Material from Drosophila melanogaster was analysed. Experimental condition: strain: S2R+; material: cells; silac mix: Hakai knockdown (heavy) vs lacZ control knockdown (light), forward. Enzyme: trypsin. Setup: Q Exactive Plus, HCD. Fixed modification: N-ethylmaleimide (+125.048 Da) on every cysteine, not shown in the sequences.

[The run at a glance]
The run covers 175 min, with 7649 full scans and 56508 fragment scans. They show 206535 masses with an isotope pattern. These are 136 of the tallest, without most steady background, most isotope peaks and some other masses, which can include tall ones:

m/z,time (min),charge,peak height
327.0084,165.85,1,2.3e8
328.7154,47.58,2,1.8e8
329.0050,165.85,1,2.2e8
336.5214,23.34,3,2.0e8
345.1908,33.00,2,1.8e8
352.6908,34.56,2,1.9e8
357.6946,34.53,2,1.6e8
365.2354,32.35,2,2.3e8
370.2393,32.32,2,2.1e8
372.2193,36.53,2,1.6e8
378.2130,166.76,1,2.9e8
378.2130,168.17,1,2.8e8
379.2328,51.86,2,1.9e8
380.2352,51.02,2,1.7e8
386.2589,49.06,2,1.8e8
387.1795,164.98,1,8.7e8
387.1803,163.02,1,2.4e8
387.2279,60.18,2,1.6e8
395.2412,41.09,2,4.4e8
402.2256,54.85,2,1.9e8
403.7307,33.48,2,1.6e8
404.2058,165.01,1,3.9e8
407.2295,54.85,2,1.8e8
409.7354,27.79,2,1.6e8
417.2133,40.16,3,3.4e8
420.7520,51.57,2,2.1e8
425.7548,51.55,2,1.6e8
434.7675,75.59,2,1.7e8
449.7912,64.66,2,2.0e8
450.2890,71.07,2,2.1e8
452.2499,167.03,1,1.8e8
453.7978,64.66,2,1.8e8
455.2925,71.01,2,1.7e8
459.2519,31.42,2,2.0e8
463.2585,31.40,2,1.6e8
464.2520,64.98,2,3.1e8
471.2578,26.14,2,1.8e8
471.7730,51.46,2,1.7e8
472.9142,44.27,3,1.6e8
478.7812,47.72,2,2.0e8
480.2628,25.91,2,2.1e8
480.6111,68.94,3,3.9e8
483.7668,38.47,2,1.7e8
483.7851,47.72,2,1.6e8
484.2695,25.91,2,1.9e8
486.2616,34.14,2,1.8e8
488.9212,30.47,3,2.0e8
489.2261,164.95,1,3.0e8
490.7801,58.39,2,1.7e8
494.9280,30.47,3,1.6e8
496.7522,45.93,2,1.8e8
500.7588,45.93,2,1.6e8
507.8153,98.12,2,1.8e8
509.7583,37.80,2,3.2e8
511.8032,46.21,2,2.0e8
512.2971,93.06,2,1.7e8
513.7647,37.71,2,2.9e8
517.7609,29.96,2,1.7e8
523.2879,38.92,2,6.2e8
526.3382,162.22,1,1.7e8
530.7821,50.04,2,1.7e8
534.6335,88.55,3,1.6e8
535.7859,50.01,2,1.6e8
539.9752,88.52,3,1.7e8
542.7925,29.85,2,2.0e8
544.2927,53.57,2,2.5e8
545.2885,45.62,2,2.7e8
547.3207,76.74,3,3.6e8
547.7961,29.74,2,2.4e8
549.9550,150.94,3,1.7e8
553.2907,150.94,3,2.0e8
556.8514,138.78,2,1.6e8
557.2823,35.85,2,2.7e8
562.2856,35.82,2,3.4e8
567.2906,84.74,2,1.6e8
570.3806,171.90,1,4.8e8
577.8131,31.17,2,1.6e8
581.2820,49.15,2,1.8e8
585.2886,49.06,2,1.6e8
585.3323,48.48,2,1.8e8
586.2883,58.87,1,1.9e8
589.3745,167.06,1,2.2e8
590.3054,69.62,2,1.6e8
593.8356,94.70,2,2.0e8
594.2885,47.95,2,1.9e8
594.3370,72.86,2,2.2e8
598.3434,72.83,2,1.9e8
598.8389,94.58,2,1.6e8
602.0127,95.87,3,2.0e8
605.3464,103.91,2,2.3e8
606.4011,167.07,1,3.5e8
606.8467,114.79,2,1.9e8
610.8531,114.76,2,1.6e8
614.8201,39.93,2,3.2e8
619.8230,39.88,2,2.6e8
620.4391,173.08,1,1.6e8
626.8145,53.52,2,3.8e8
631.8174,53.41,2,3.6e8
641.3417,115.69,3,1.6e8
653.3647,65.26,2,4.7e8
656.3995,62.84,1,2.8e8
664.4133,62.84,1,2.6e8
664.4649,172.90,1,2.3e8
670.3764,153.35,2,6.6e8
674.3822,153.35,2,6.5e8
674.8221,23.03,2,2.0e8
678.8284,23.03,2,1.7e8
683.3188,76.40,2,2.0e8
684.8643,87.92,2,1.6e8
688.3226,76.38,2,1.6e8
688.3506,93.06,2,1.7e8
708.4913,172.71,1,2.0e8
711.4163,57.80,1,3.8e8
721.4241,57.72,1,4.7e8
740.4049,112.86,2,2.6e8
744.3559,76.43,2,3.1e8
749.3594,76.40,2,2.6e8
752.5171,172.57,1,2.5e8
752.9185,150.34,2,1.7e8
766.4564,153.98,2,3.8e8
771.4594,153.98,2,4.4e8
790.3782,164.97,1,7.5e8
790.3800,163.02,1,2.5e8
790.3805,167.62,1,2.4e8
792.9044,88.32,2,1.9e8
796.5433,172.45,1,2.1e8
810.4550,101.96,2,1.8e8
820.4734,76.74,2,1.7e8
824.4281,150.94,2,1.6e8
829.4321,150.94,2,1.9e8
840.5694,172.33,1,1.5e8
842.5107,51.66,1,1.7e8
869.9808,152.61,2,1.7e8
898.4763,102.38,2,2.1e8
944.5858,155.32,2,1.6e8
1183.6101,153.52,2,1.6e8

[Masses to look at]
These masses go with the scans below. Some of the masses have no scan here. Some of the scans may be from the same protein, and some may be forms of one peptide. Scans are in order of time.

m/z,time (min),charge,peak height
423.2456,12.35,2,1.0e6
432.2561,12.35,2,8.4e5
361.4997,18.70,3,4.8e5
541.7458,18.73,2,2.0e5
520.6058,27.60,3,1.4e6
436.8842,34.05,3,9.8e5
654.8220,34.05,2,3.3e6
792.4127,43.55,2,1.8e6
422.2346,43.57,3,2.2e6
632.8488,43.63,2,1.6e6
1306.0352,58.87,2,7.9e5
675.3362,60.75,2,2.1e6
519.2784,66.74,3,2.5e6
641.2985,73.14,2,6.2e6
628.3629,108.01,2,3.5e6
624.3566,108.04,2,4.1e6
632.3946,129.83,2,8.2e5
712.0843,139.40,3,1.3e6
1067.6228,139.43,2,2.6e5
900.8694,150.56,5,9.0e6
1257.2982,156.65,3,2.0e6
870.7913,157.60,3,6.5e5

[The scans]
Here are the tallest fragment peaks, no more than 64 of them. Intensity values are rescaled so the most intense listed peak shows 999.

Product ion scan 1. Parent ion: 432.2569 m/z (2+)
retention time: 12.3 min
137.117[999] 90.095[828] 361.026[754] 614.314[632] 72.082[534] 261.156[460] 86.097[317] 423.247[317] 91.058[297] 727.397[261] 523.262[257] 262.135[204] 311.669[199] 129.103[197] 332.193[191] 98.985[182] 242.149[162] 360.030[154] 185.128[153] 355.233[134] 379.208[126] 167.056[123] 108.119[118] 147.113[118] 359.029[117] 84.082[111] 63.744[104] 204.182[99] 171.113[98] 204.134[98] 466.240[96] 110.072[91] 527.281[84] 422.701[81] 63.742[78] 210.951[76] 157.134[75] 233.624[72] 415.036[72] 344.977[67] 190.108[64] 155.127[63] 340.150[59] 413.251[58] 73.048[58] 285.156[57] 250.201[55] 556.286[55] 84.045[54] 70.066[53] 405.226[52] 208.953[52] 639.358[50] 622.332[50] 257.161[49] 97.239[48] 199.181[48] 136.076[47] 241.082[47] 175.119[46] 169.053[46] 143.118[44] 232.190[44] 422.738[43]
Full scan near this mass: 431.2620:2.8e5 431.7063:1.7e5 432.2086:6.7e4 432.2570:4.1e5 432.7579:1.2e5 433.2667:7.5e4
Best candidate: K[Label:13C(6)15N(2)]LSGDVAR[Label:13C(6)15N(4)], firm
Protein: Mechanosensitive cation channel Tmem63 (Tmem63, Q6NP91)
Explained peaks:
- 185.128: y1 +R[Label:13C(6)15N(4)]
- 355.233: y3 +VA
- 527.281: y5 +GD
- 614.314: y6 +S
- 727.397: y7 +L
- 250.201: b2 +K[Label:13C(6)15N(2)]L
- 232.190: b2-H2O
- 72.082: imm. V
- 86.097: imm. L/I

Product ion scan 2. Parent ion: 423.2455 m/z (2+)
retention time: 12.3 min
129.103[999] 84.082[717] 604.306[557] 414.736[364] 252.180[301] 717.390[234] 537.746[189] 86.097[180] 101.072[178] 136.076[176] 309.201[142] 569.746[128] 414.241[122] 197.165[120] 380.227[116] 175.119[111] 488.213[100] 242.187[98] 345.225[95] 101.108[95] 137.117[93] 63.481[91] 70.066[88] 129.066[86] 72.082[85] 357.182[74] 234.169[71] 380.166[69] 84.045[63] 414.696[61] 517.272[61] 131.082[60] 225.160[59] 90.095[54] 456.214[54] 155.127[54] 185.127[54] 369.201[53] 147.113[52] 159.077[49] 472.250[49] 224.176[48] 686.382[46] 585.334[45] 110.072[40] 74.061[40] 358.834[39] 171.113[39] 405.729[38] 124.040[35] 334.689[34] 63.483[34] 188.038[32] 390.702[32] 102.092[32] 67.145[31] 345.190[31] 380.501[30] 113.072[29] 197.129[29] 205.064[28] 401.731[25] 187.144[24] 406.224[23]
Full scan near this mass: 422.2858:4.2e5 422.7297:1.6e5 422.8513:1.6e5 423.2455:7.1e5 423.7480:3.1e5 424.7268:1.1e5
Best candidate: KLSGDVAR, firm
Protein: Mechanosensitive cation channel Tmem63 (Tmem63, Q6NP91)
Explained peaks:
- 175.119: y1 +R
- 345.225: y3 +VA
- 517.272: y5 +GD
- 604.306: y6 +S
- 717.390: y7 +L
- 242.187: b2 +KL
- 224.176: b2-H2O
- 225.160: b2-NH3
- 101.108: a1
- 414.241: parent-H2O(2+)
- 414.736: parent-NH3(2+)
- 72.082: imm. V
- 84.082: imm. K-NH3
- 86.097: imm. L/I

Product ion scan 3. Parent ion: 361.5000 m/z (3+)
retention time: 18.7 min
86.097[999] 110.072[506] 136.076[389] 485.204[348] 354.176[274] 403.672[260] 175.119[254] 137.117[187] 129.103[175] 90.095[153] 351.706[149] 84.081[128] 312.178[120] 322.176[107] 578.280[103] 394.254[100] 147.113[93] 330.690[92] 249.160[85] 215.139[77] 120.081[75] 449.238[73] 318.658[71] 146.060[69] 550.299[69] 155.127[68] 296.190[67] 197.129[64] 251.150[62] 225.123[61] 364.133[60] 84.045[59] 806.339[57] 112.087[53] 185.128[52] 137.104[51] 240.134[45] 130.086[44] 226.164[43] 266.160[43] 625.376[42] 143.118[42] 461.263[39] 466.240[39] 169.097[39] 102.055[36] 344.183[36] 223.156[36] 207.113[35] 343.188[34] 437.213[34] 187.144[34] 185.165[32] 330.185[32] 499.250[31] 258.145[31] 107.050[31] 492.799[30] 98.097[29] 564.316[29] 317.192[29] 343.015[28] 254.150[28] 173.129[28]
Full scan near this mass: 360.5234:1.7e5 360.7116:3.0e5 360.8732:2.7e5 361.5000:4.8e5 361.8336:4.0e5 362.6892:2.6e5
Best candidate: LYCEHHR, firm
Protein: Mechanosensitive cation channel Tmem63 (Tmem63, Q6NP91)
Explained peaks:
- 175.119: y1 +R
- 312.178: y2 +H
- 449.238: y3 +H
- 225.123: y3(2+)
- 578.280: y4 +E
- 806.339: y5 +C
- 403.672: y5(2+)
- 485.204: y6(2+) +Y
- 249.160: a2
- 84.045: imm. E-H2O
- 86.097: imm. L/I
- 102.055: imm. E
- 110.072: imm. H
- 112.087: imm. R-NH3
- 136.076: imm. Y

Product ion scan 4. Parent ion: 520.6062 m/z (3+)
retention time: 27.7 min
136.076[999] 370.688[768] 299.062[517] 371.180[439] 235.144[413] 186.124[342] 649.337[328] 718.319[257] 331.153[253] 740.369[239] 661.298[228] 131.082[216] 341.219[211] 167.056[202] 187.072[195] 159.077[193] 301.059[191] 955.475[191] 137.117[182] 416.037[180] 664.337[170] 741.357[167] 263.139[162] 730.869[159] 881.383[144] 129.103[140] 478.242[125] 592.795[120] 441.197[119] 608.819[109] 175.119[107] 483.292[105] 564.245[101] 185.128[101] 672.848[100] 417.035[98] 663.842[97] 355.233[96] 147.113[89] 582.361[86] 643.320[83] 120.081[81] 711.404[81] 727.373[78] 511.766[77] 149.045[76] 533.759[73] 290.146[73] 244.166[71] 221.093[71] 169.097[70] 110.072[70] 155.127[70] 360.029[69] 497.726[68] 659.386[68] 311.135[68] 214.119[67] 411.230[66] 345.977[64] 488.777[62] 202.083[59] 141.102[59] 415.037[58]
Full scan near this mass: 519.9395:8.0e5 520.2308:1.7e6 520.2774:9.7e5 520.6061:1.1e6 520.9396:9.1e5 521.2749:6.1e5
Best candidate: VYLTQPEHNHPPK, firm
Protein: Isoform 55.6 of Modifier of mdg4 (mod(mdg4), Q86B87-13) (or a close relative)
Explained peaks:
- 147.113: y1 +K
- 244.166: y2 +P
- 341.219: y3 +P
- 955.475: y8
- 478.242: y8(2+)
- 592.795: y10(2+) +TQ
- 649.337: y11(2+) +L
- 730.869: y12(2+) +Y
- 263.139: b2 +VY
- 129.103: y1-H2O
- 533.759: y9-NH3(2+)
- 235.144: a2
- 110.072: imm. H
- 136.076: imm. Y

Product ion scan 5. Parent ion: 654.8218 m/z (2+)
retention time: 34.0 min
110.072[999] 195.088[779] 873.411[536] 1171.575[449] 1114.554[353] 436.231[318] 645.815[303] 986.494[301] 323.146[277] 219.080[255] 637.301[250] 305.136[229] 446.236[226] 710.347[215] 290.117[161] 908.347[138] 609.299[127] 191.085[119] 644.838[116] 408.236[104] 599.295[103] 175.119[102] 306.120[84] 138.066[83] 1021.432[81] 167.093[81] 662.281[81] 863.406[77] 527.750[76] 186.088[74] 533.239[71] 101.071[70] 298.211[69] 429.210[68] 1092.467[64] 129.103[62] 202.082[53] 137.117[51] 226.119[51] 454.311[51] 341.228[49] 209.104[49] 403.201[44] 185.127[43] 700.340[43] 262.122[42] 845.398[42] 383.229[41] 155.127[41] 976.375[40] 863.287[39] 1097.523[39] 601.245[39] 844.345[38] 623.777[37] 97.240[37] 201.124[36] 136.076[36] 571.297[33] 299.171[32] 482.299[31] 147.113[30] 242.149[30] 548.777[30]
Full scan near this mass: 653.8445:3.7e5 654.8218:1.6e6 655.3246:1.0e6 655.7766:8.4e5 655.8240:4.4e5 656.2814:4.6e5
Best candidate: HGQIYTYPSSR, firm
Protein: D4, isoform A (d4, Q7K3G5)
Explained peaks:
- 175.119: y1 +R
- 446.236: y4 +PSS
- 609.299: y5 +Y
- 710.347: y6 +T
- 873.411: y7 +Y
- 986.494: y8 +I
- 1114.554: y9 +Q
- 1171.575: y10 +G
- 195.088: b2 +HG
- 323.146: b3 +Q
- 436.231: b4 +I
- 599.295: b5 +Y
- 700.340: b6 +T
- 863.406: b7 +Y
- 429.210: y4-NH3
- 1097.523: y9-NH3
- 548.777: y9-H2O(2+)
- 305.136: b3-H2O
- 306.120: b3-NH3
- 845.398: b7-H2O
- 167.093: a2
- 408.236: a4
- 571.297: a5
- 645.815: parent-H2O(2+)
- 186.088: internal GQ
- 242.149: internal QI
- 299.171: internal GQI
- 101.071: imm. Q
- 110.072: imm. H
- 136.076: imm. Y

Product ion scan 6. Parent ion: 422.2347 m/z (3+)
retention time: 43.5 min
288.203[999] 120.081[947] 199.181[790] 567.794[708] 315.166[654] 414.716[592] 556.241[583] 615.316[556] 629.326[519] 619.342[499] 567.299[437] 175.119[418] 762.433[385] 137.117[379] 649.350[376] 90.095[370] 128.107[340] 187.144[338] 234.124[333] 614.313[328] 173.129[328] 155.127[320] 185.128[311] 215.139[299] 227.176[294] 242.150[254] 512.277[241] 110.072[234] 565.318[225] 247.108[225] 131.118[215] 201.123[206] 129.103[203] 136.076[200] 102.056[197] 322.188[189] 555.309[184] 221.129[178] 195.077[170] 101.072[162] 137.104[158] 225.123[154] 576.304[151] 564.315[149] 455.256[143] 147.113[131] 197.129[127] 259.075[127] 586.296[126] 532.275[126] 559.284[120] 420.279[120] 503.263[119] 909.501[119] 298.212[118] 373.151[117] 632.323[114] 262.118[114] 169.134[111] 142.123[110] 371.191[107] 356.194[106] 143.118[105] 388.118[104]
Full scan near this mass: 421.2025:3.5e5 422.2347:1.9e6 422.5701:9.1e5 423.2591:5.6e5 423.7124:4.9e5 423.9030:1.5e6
Best candidate: IQNFLNDK[Label:13C(6)15N(2)]EK[Label:13C(6)15N(2)], firm
Protein: D4, isoform A (d4, Q7K3G5)
Explained peaks:
- 155.127: y1 +K[Label:13C(6)15N(2)]
- 420.279: y3 +K[Label:13C(6)15N(2)]E
- 649.350: y5 +ND
- 762.433: y6 +L
- 909.501: y7 +F
- 455.256: y7(2+)
- 512.277: y8(2+) +N
- 576.304: y9(2+) +Q
- 242.150: b2 +IQ
- 356.194: b3 +N
- 503.263: b4 +F
- 137.117: y1-H2O
- 632.323: y5-NH3
- 567.299: y9-H2O(2+)
- 567.794: y9-NH3(2+)
- 225.123: b2-NH3
- 101.072: imm. Q
- 102.056: imm. E
- 120.081: imm. F

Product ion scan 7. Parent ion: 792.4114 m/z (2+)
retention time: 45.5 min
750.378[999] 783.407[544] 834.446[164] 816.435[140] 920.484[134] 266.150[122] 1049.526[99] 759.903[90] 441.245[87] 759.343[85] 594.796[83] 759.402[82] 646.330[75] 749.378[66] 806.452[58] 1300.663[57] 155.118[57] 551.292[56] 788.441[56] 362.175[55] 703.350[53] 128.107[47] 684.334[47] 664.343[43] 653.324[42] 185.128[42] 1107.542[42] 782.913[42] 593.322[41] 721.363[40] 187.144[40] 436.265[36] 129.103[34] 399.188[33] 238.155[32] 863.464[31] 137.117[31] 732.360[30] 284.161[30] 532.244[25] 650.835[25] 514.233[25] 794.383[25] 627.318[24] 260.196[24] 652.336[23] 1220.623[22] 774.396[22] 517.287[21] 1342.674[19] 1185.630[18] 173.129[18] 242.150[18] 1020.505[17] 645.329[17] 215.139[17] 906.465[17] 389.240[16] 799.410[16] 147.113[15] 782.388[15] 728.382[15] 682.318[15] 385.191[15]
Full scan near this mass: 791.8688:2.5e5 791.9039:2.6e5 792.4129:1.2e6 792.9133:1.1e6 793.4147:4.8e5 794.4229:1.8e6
Best candidate: TIM[Oxidation]ISNISSSDRNK as its M+2 isotope, fair
Protein: Mechanosensitive cation channel Tmem63 (Tmem63, Q6NP91), if the peptide is right
Explained peaks:
- 147.113: y1 +K
- 906.465: y8
- 1020.505: y9 +N
- 1107.542: y10 +S
- 1220.623: y11 +I
- 684.334: y12(2+) +M[Oxidation]
- 215.139: b2 +TI
- 362.175: b3 +M[Oxidation]
- 129.103: y1-H2O
- 652.336: y12-CH4SO(2+)
- 732.360: y13-NH3(2+)
- 187.144: a2
- 759.402: parent-CH4SO(2+)
- 782.388: parent-H2O(2+)
- 759.903: parent-CH4SO(2+) 13C

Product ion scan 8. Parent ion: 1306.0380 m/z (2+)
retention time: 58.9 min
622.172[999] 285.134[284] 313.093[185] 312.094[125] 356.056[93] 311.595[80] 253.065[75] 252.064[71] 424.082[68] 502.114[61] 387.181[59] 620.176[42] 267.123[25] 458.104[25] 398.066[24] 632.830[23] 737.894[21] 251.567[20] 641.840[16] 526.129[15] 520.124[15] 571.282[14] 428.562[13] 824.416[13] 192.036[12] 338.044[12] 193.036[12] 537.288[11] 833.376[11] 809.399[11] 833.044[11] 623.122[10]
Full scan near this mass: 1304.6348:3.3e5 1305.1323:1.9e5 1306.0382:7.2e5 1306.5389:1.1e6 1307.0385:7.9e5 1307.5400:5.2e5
Best candidate: none found

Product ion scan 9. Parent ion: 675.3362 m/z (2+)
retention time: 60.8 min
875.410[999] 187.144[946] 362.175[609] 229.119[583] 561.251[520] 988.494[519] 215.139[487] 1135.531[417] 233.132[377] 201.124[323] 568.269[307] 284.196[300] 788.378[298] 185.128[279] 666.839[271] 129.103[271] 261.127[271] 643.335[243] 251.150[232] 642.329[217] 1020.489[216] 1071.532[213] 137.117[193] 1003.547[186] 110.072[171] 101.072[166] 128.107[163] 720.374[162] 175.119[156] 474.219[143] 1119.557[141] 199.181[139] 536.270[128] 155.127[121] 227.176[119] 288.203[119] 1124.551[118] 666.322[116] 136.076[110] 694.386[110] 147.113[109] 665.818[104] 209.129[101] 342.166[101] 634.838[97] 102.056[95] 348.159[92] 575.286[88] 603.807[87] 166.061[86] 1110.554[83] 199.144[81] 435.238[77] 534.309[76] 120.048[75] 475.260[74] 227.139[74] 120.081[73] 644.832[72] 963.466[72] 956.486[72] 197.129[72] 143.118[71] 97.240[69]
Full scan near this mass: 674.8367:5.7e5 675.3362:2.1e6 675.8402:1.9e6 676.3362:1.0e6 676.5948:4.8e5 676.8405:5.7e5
Best candidate: TIM[Oxidation]ISNISSSDR[Label:13C(6)15N(4)], firm
Protein: Mechanosensitive cation channel Tmem63 (Tmem63, Q6NP91)
Explained peaks:
- 185.128: y1 +R[Label:13C(6)15N(4)]
- 474.219: y4 +SSD
- 561.251: y5 +S
- 788.378: y7 +NI
- 875.410: y8 +S
- 988.494: y9 +I
- 1135.531: y10 +M[Oxidation]
- 568.269: y10(2+)
- 215.139: b2 +TI
- 362.175: b3 +M[Oxidation]
- 475.260: b4 +I
- 1071.532: y10-CH4SO
- 536.270: y10-CH4SO(2+)
- 197.129: b2-H2O
- 187.144: a2
- 643.335: parent-CH4SO(2+)
- 201.124: internal IS
- 233.132: internal IM[Oxidation]-CO
- 261.127: internal IM[Oxidation]
- 348.159: internal M[Oxidation]IS

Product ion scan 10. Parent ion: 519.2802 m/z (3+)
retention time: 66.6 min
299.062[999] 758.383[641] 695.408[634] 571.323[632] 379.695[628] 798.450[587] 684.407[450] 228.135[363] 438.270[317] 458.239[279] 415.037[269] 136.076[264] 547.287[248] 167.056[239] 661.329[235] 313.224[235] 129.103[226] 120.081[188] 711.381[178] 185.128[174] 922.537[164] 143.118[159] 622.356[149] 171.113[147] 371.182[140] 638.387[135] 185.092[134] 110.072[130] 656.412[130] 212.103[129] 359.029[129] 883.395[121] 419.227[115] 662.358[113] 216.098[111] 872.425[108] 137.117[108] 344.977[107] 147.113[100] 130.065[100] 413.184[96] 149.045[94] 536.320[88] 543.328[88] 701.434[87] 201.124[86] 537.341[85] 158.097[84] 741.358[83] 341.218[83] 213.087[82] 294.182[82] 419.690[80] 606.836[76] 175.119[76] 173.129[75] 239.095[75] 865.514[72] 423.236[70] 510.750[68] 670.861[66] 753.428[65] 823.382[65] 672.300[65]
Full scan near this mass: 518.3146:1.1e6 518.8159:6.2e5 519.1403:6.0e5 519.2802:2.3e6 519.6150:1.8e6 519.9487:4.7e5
Best candidate: R[Label:13C(6)15N(4)]QYLLNPNQSFR[Label:13C(6)15N(4)], firm
Protein: D4, isoform A (d4, Q7K3G5)
Explained peaks:
- 185.128: y1 +R[Label:13C(6)15N(4)]
- 419.227: y3 +SF
- 547.287: y4 +Q
- 661.329: y5 +N
- 758.383: y6 +P
- 379.695: y6(2+)
- 872.425: y7 +N
- 458.239: b3 +R[Label:13C(6)15N(4)]QY
- 571.323: b4 +L
- 684.407: b5 +L
- 798.450: b6 +N
- 741.358: y6-NH3
- 371.182: y6-NH3(2+)
- 543.328: a4
- 656.412: a5
- 341.218: internal LLN
- 438.270: internal LLNP
- 120.081: imm. F
- 136.076: imm. Y

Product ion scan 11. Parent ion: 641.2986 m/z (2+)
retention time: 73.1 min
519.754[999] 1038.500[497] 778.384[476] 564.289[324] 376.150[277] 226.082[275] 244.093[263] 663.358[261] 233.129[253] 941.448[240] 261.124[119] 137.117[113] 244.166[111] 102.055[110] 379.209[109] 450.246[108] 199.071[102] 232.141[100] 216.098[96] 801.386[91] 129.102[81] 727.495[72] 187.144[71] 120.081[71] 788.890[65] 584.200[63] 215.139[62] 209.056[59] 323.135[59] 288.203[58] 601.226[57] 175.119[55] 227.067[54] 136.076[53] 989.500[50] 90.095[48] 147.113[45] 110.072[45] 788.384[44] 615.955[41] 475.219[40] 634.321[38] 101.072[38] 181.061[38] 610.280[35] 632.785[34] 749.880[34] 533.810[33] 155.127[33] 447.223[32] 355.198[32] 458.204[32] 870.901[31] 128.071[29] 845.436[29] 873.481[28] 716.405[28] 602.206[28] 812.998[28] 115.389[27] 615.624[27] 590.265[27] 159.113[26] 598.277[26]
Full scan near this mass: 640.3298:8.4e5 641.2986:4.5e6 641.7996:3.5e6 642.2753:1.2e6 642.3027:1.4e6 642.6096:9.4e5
Best candidate: ENPYDVNAFGR, firm
Protein: Mechanosensitive cation channel Tmem63 (Tmem63, Q6NP91)
Explained peaks:
- 175.119: y1 +R
- 232.141: y2 +G
- 379.209: y3 +F
- 450.246: y4 +A
- 564.289: y5 +N
- 663.358: y6 +V
- 778.384: y7 +D
- 941.448: y8 +Y
- 1038.500: y9 +P
- 519.754: y9(2+)
- 244.093: b2 +EN
- 226.082: b2-H2O
- 227.067: b2-NH3
- 323.135: b3-H2O
- 601.226: b5-H2O
- 602.206: b5-NH3
- 102.055: a1
- 216.098: a2
- 632.785: parent-NH3(2+)
- 233.129: internal PY-CO
- 261.124: internal PY
- 376.150: internal PYD
- 475.219: internal PYDV
- 120.081: imm. F
- 136.076: imm. Y

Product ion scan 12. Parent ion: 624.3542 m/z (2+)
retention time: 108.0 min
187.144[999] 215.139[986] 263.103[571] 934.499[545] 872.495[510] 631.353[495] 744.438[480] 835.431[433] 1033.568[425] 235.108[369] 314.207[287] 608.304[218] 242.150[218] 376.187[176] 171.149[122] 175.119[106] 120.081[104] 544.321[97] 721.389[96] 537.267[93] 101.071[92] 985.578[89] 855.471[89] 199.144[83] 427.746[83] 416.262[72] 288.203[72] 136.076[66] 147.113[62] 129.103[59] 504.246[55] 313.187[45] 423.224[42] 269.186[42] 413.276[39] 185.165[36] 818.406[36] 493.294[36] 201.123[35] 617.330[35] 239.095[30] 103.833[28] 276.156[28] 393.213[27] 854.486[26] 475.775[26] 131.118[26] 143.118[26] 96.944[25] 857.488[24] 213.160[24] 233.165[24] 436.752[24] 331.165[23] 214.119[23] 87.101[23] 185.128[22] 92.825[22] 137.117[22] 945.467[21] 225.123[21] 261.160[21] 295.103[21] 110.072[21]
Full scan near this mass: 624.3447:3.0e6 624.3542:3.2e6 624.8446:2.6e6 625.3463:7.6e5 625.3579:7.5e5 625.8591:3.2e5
Best candidate: TLVVNIANFEK, firm
Protein: D4, isoform A (d4, Q7K3G5)
Explained peaks:
- 147.113: y1 +K
- 276.156: y2 +E
- 423.224: y3 +F
- 537.267: y4 +N
- 608.304: y5 +A
- 721.389: y6 +I
- 835.431: y7 +N
- 934.499: y8 +V
- 1033.568: y9 +V
- 215.139: b2 +TL
- 314.207: b3 +V
- 413.276: b4 +V
- 129.103: y1-H2O
- 818.406: y7-NH3
- 187.144: a2
- 171.149: internal VV-CO
- 185.128: internal IA
- 185.165: internal LV-CO
- 199.144: internal VV
- 213.160: internal LV
- 214.119: internal VN
- 313.187: internal VVN
- 120.081: imm. F
Probable co-eluting peptide: DFIQLSQQLR (2+), giving y1 175.119, b2 263.103, y2 288.203, b3 376.187, y3 416.262, b4 504.246, y4 544.321, b5 617.330, y5 631.353, y6 744.438, y7 872.495, y8 985.578

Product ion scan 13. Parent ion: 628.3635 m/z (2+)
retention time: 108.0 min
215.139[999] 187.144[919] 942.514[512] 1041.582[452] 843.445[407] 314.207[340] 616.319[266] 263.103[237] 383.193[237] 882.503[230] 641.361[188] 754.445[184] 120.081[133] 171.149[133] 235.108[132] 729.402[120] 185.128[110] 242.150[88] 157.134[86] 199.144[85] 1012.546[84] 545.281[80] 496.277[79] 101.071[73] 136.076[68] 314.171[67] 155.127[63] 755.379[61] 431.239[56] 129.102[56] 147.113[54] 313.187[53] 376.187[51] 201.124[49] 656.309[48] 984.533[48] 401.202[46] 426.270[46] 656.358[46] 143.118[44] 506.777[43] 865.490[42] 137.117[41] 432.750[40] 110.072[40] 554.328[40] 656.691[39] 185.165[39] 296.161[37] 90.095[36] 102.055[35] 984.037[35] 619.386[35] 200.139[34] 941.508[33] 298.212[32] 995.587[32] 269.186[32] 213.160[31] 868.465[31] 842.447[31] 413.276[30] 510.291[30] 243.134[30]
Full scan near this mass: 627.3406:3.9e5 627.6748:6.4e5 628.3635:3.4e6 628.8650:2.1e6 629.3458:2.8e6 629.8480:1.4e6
Against scan 12, this peptide measures about 8.02 Da heavier. The peaks in common include that scan's b2, b3 and b4. Shifted by that mass: scan 12's y1 to 155.127, y3 to 431.239, y4 to 545.281, y5 to 616.319, y6 to 729.402.
Best candidate: TLVVNIANFEK[Label:13C(6)15N(2)], firm
Protein: D4, isoform A (d4, Q7K3G5)
Explained peaks:
- 155.127: y1 +K[Label:13C(6)15N(2)]
- 431.239: y3 +FE
- 545.281: y4 +N
- 616.319: y5 +A
- 729.402: y6 +I
- 843.445: y7 +N
- 942.514: y8 +V
- 1041.582: y9 +V
- 215.139: b2 +TL
- 314.207: b3 +V
- 413.276: b4 +V
- 137.117: y1-H2O
- 510.291: b5-NH3
- 187.144: a2
- 157.134: internal IA-CO
- 171.149: internal VV-CO
- 185.128: internal IA
- 185.165: internal LV-CO
- 199.144: internal VV
- 213.160: internal LV
- 313.187: internal VVN
- 426.270: internal LVVN
- 102.055: imm. E
- 120.081: imm. F

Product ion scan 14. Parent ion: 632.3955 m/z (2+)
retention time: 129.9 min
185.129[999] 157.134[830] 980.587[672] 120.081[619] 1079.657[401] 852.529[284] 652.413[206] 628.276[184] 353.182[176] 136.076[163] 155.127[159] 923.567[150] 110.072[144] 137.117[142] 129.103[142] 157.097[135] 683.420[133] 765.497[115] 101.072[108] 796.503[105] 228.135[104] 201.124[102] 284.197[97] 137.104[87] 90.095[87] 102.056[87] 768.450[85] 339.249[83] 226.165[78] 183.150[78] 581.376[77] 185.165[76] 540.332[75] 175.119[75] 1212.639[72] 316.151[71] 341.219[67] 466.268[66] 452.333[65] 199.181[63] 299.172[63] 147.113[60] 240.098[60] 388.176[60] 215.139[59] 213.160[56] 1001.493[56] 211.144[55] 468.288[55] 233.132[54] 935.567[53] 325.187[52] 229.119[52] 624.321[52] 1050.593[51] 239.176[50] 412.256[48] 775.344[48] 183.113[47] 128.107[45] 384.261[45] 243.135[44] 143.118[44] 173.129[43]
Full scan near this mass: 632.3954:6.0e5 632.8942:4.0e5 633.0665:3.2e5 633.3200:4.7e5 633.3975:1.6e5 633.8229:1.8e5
Best candidate: unidentified

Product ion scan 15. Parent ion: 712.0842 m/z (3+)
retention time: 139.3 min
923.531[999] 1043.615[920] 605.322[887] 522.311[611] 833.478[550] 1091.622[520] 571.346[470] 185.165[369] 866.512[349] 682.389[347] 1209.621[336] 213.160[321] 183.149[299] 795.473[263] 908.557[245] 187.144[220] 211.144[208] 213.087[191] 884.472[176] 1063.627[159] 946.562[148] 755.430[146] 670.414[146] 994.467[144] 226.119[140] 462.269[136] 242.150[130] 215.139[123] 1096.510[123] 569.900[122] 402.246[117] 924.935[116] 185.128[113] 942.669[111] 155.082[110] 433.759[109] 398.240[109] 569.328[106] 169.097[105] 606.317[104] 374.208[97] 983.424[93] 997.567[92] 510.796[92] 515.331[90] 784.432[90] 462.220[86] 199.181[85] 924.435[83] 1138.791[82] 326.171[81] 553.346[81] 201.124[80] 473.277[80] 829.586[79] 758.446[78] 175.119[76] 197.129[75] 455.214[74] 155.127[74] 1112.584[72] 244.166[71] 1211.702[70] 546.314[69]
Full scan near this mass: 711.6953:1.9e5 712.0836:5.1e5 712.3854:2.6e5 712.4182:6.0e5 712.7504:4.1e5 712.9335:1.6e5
Best candidate: RPSIVEIAGPAPIYVPDVLK, firm
Protein: Mechanosensitive cation channel Tmem63 (Tmem63, Q6NP91)
Explained peaks:
- 571.346: y5
- 670.414: y6 +V
- 833.478: y7 +Y
- 946.562: y8 +I
- 1043.615: y9 +P
- 522.311: y9(2+)
- 1211.702: y11 +PA
- 553.346: b5
- 682.389: b6 +E
- 795.473: b7 +I
- 398.240: b7(2+)
- 866.512: b8 +A
- 433.759: b8(2+)
- 923.531: b9 +G
- 462.269: b9(2+)
- 510.796: b10(2+) +P
- 1091.622: b11 +A
- 546.314: b11(2+)
- 1063.627: a11
- 155.082: internal GP
- 169.097: internal PA
- 183.149: internal PI-CO
- 185.128: internal IA
- 185.165: internal IV-CO
- 197.129: internal VP
- 201.124: internal SI
- 211.144: internal PI
- 213.087: internal PD
- 213.160: internal IV
- 226.119: internal AGP
- 242.150: internal IAG
- 374.208: internal PIY
- 473.277: internal PIYV

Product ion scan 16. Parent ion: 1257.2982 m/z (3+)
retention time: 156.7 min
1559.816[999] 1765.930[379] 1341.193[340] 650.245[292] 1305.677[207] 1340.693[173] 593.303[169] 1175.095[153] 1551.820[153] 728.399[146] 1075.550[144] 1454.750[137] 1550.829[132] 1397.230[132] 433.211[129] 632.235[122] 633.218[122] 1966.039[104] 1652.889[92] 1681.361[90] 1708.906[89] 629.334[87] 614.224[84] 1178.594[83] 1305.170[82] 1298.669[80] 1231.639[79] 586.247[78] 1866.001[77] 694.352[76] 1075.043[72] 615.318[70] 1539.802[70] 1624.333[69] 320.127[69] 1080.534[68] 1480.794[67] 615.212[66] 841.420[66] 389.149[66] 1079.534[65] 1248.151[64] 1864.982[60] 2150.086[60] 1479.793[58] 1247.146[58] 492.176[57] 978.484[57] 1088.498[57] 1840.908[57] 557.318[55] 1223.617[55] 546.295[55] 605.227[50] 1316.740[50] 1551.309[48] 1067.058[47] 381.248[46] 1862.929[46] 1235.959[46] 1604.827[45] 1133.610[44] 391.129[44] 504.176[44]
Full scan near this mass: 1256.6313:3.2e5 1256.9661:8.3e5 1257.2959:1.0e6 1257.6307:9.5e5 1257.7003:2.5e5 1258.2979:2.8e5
Best candidate: ASTM[Oxidation]NEPLDIAFITVSTVQEAQNIVTHFTPGTYR as its M+2 isotope, firm
Protein: Mechanosensitive cation channel Tmem63 (Tmem63, Q6NP91)
Explained peaks:
- 593.303: y5
- 694.352: y6 +T
- 841.420: y7 +F
- 978.484: y8 +H
- 1079.534: y9 +T
- 1178.594: y10 +V
- 1604.827: y14
- 1075.043: y19(2+)
- 1175.095: y21(2+) +TV
- 1231.639: y22(2+) +I
- 1305.170: y23(2+) +F
- 1340.693: y24(2+) +A
- 1397.230: y25(2+) +I
- 1454.750: y26(2+) +D
- 1559.816: y28(2+) +PL
- 1624.333: y29(2+) +E
- 1681.361: y30(2+) +N
- 650.245: b6
- 1088.498: b10
- 1550.829: y28-H2O(2+)
- 1551.309: y28-NH3(2+)
- 389.149: b4-H2O
- 504.176: b5-NH3
- 586.247: b6-CH4SO
- 632.235: b6-H2O
- 633.218: b6-NH3
- 391.129: internal M[Oxidation]NE
- 492.176: internal TM[Oxidation]NE
- 1075.550: y19(2+) 13C
- 1080.534: y9 13C
- 1305.677: y23(2+) 13C
- 1341.193: y24(2+) 13C
- 1551.820: y28-NH3(2+) 13C

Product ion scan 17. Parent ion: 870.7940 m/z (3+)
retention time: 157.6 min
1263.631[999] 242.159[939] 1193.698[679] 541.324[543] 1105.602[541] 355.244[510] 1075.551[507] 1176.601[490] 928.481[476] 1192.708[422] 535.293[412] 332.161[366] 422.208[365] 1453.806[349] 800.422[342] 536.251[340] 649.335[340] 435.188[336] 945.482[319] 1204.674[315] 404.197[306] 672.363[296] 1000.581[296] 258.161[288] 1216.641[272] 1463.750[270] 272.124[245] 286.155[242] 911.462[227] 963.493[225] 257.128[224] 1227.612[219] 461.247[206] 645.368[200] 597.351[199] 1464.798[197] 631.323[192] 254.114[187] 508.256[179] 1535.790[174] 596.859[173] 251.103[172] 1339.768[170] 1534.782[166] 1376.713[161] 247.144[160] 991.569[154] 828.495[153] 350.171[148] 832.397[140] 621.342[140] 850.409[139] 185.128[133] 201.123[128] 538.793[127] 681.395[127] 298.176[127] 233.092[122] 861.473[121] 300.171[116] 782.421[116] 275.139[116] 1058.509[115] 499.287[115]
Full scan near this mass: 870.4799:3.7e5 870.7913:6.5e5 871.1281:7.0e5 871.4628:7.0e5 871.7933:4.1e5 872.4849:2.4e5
Best candidate: unidentified

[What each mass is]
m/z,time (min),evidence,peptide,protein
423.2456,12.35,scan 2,KLSGDVAR,Tmem63
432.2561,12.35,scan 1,K[Label:13C(6)15N(2)]LSGDVAR[Label:13C(6)15N(4)],Tmem63
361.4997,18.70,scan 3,LYCEHHR,Tmem63
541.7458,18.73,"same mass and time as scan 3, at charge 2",LYCEHHR,Tmem63
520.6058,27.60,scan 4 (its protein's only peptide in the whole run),VYLTQPEHNHPPK,mod(mdg4) (or a close relative) (rests on one peptide)
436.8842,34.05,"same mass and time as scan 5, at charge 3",HGQIYTYPSSR,"D4, isoform A (Q7K3G5)"
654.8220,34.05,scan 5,HGQIYTYPSSR,"D4, isoform A (Q7K3G5)"
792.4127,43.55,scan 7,TIM[Oxidation]ISNISSSDRNK as its M+2 isotope (uncertain),"Tmem63, if the peptide is right"
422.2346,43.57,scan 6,IQNFLNDK[Label:13C(6)15N(2)]EK[Label:13C(6)15N(2)],"D4, isoform A (Q7K3G5)"
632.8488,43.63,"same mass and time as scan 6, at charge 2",IQNFLNDK[Label:13C(6)15N(2)]EK[Label:13C(6)15N(2)],"D4, isoform A (Q7K3G5)"
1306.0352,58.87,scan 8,unknown,-
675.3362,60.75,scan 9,TIM[Oxidation]ISNISSSDR[Label:13C(6)15N(4)],Tmem63
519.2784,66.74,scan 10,R[Label:13C(6)15N(4)]QYLLNPNQSFR[Label:13C(6)15N(4)],"D4, isoform A (Q7K3G5)"
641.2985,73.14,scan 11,ENPYDVNAFGR,Tmem63
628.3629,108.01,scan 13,TLVVNIANFEK[Label:13C(6)15N(2)],"D4, isoform A (Q7K3G5)"
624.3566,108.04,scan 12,TLVVNIANFEK,"D4, isoform A (Q7K3G5)"
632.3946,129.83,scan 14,unknown,-
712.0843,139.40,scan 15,RPSIVEIAGPAPIYVPDVLK,Tmem63
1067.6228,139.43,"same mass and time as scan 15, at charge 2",RPSIVEIAGPAPIYVPDVLK,Tmem63
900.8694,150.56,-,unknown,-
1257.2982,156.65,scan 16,ASTM[Oxidation]NEPLDIAFITVSTVQEAQNIVTHFTPGTYR as its M+2 isotope,Tmem63
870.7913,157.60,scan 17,unknown,-

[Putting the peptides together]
- Scans 1, 2, 3, 9, 11, 15 and 16: 6 peptides of Mechanosensitive cation channel Tmem63 (Tmem63, Q6NP91). These scans cover residues 179-189, 236-247, 292-298, 327-334, 337-370 and 702-721 of its 760 residues. Scan 7 may belong here too.
- Scans 5, 6, 10, 12 and 13: 4 peptides of D4, isoform A (d4, Q7K3G5). These scans cover residues 10-30, 82-92 and 98-109 of its 497 residues.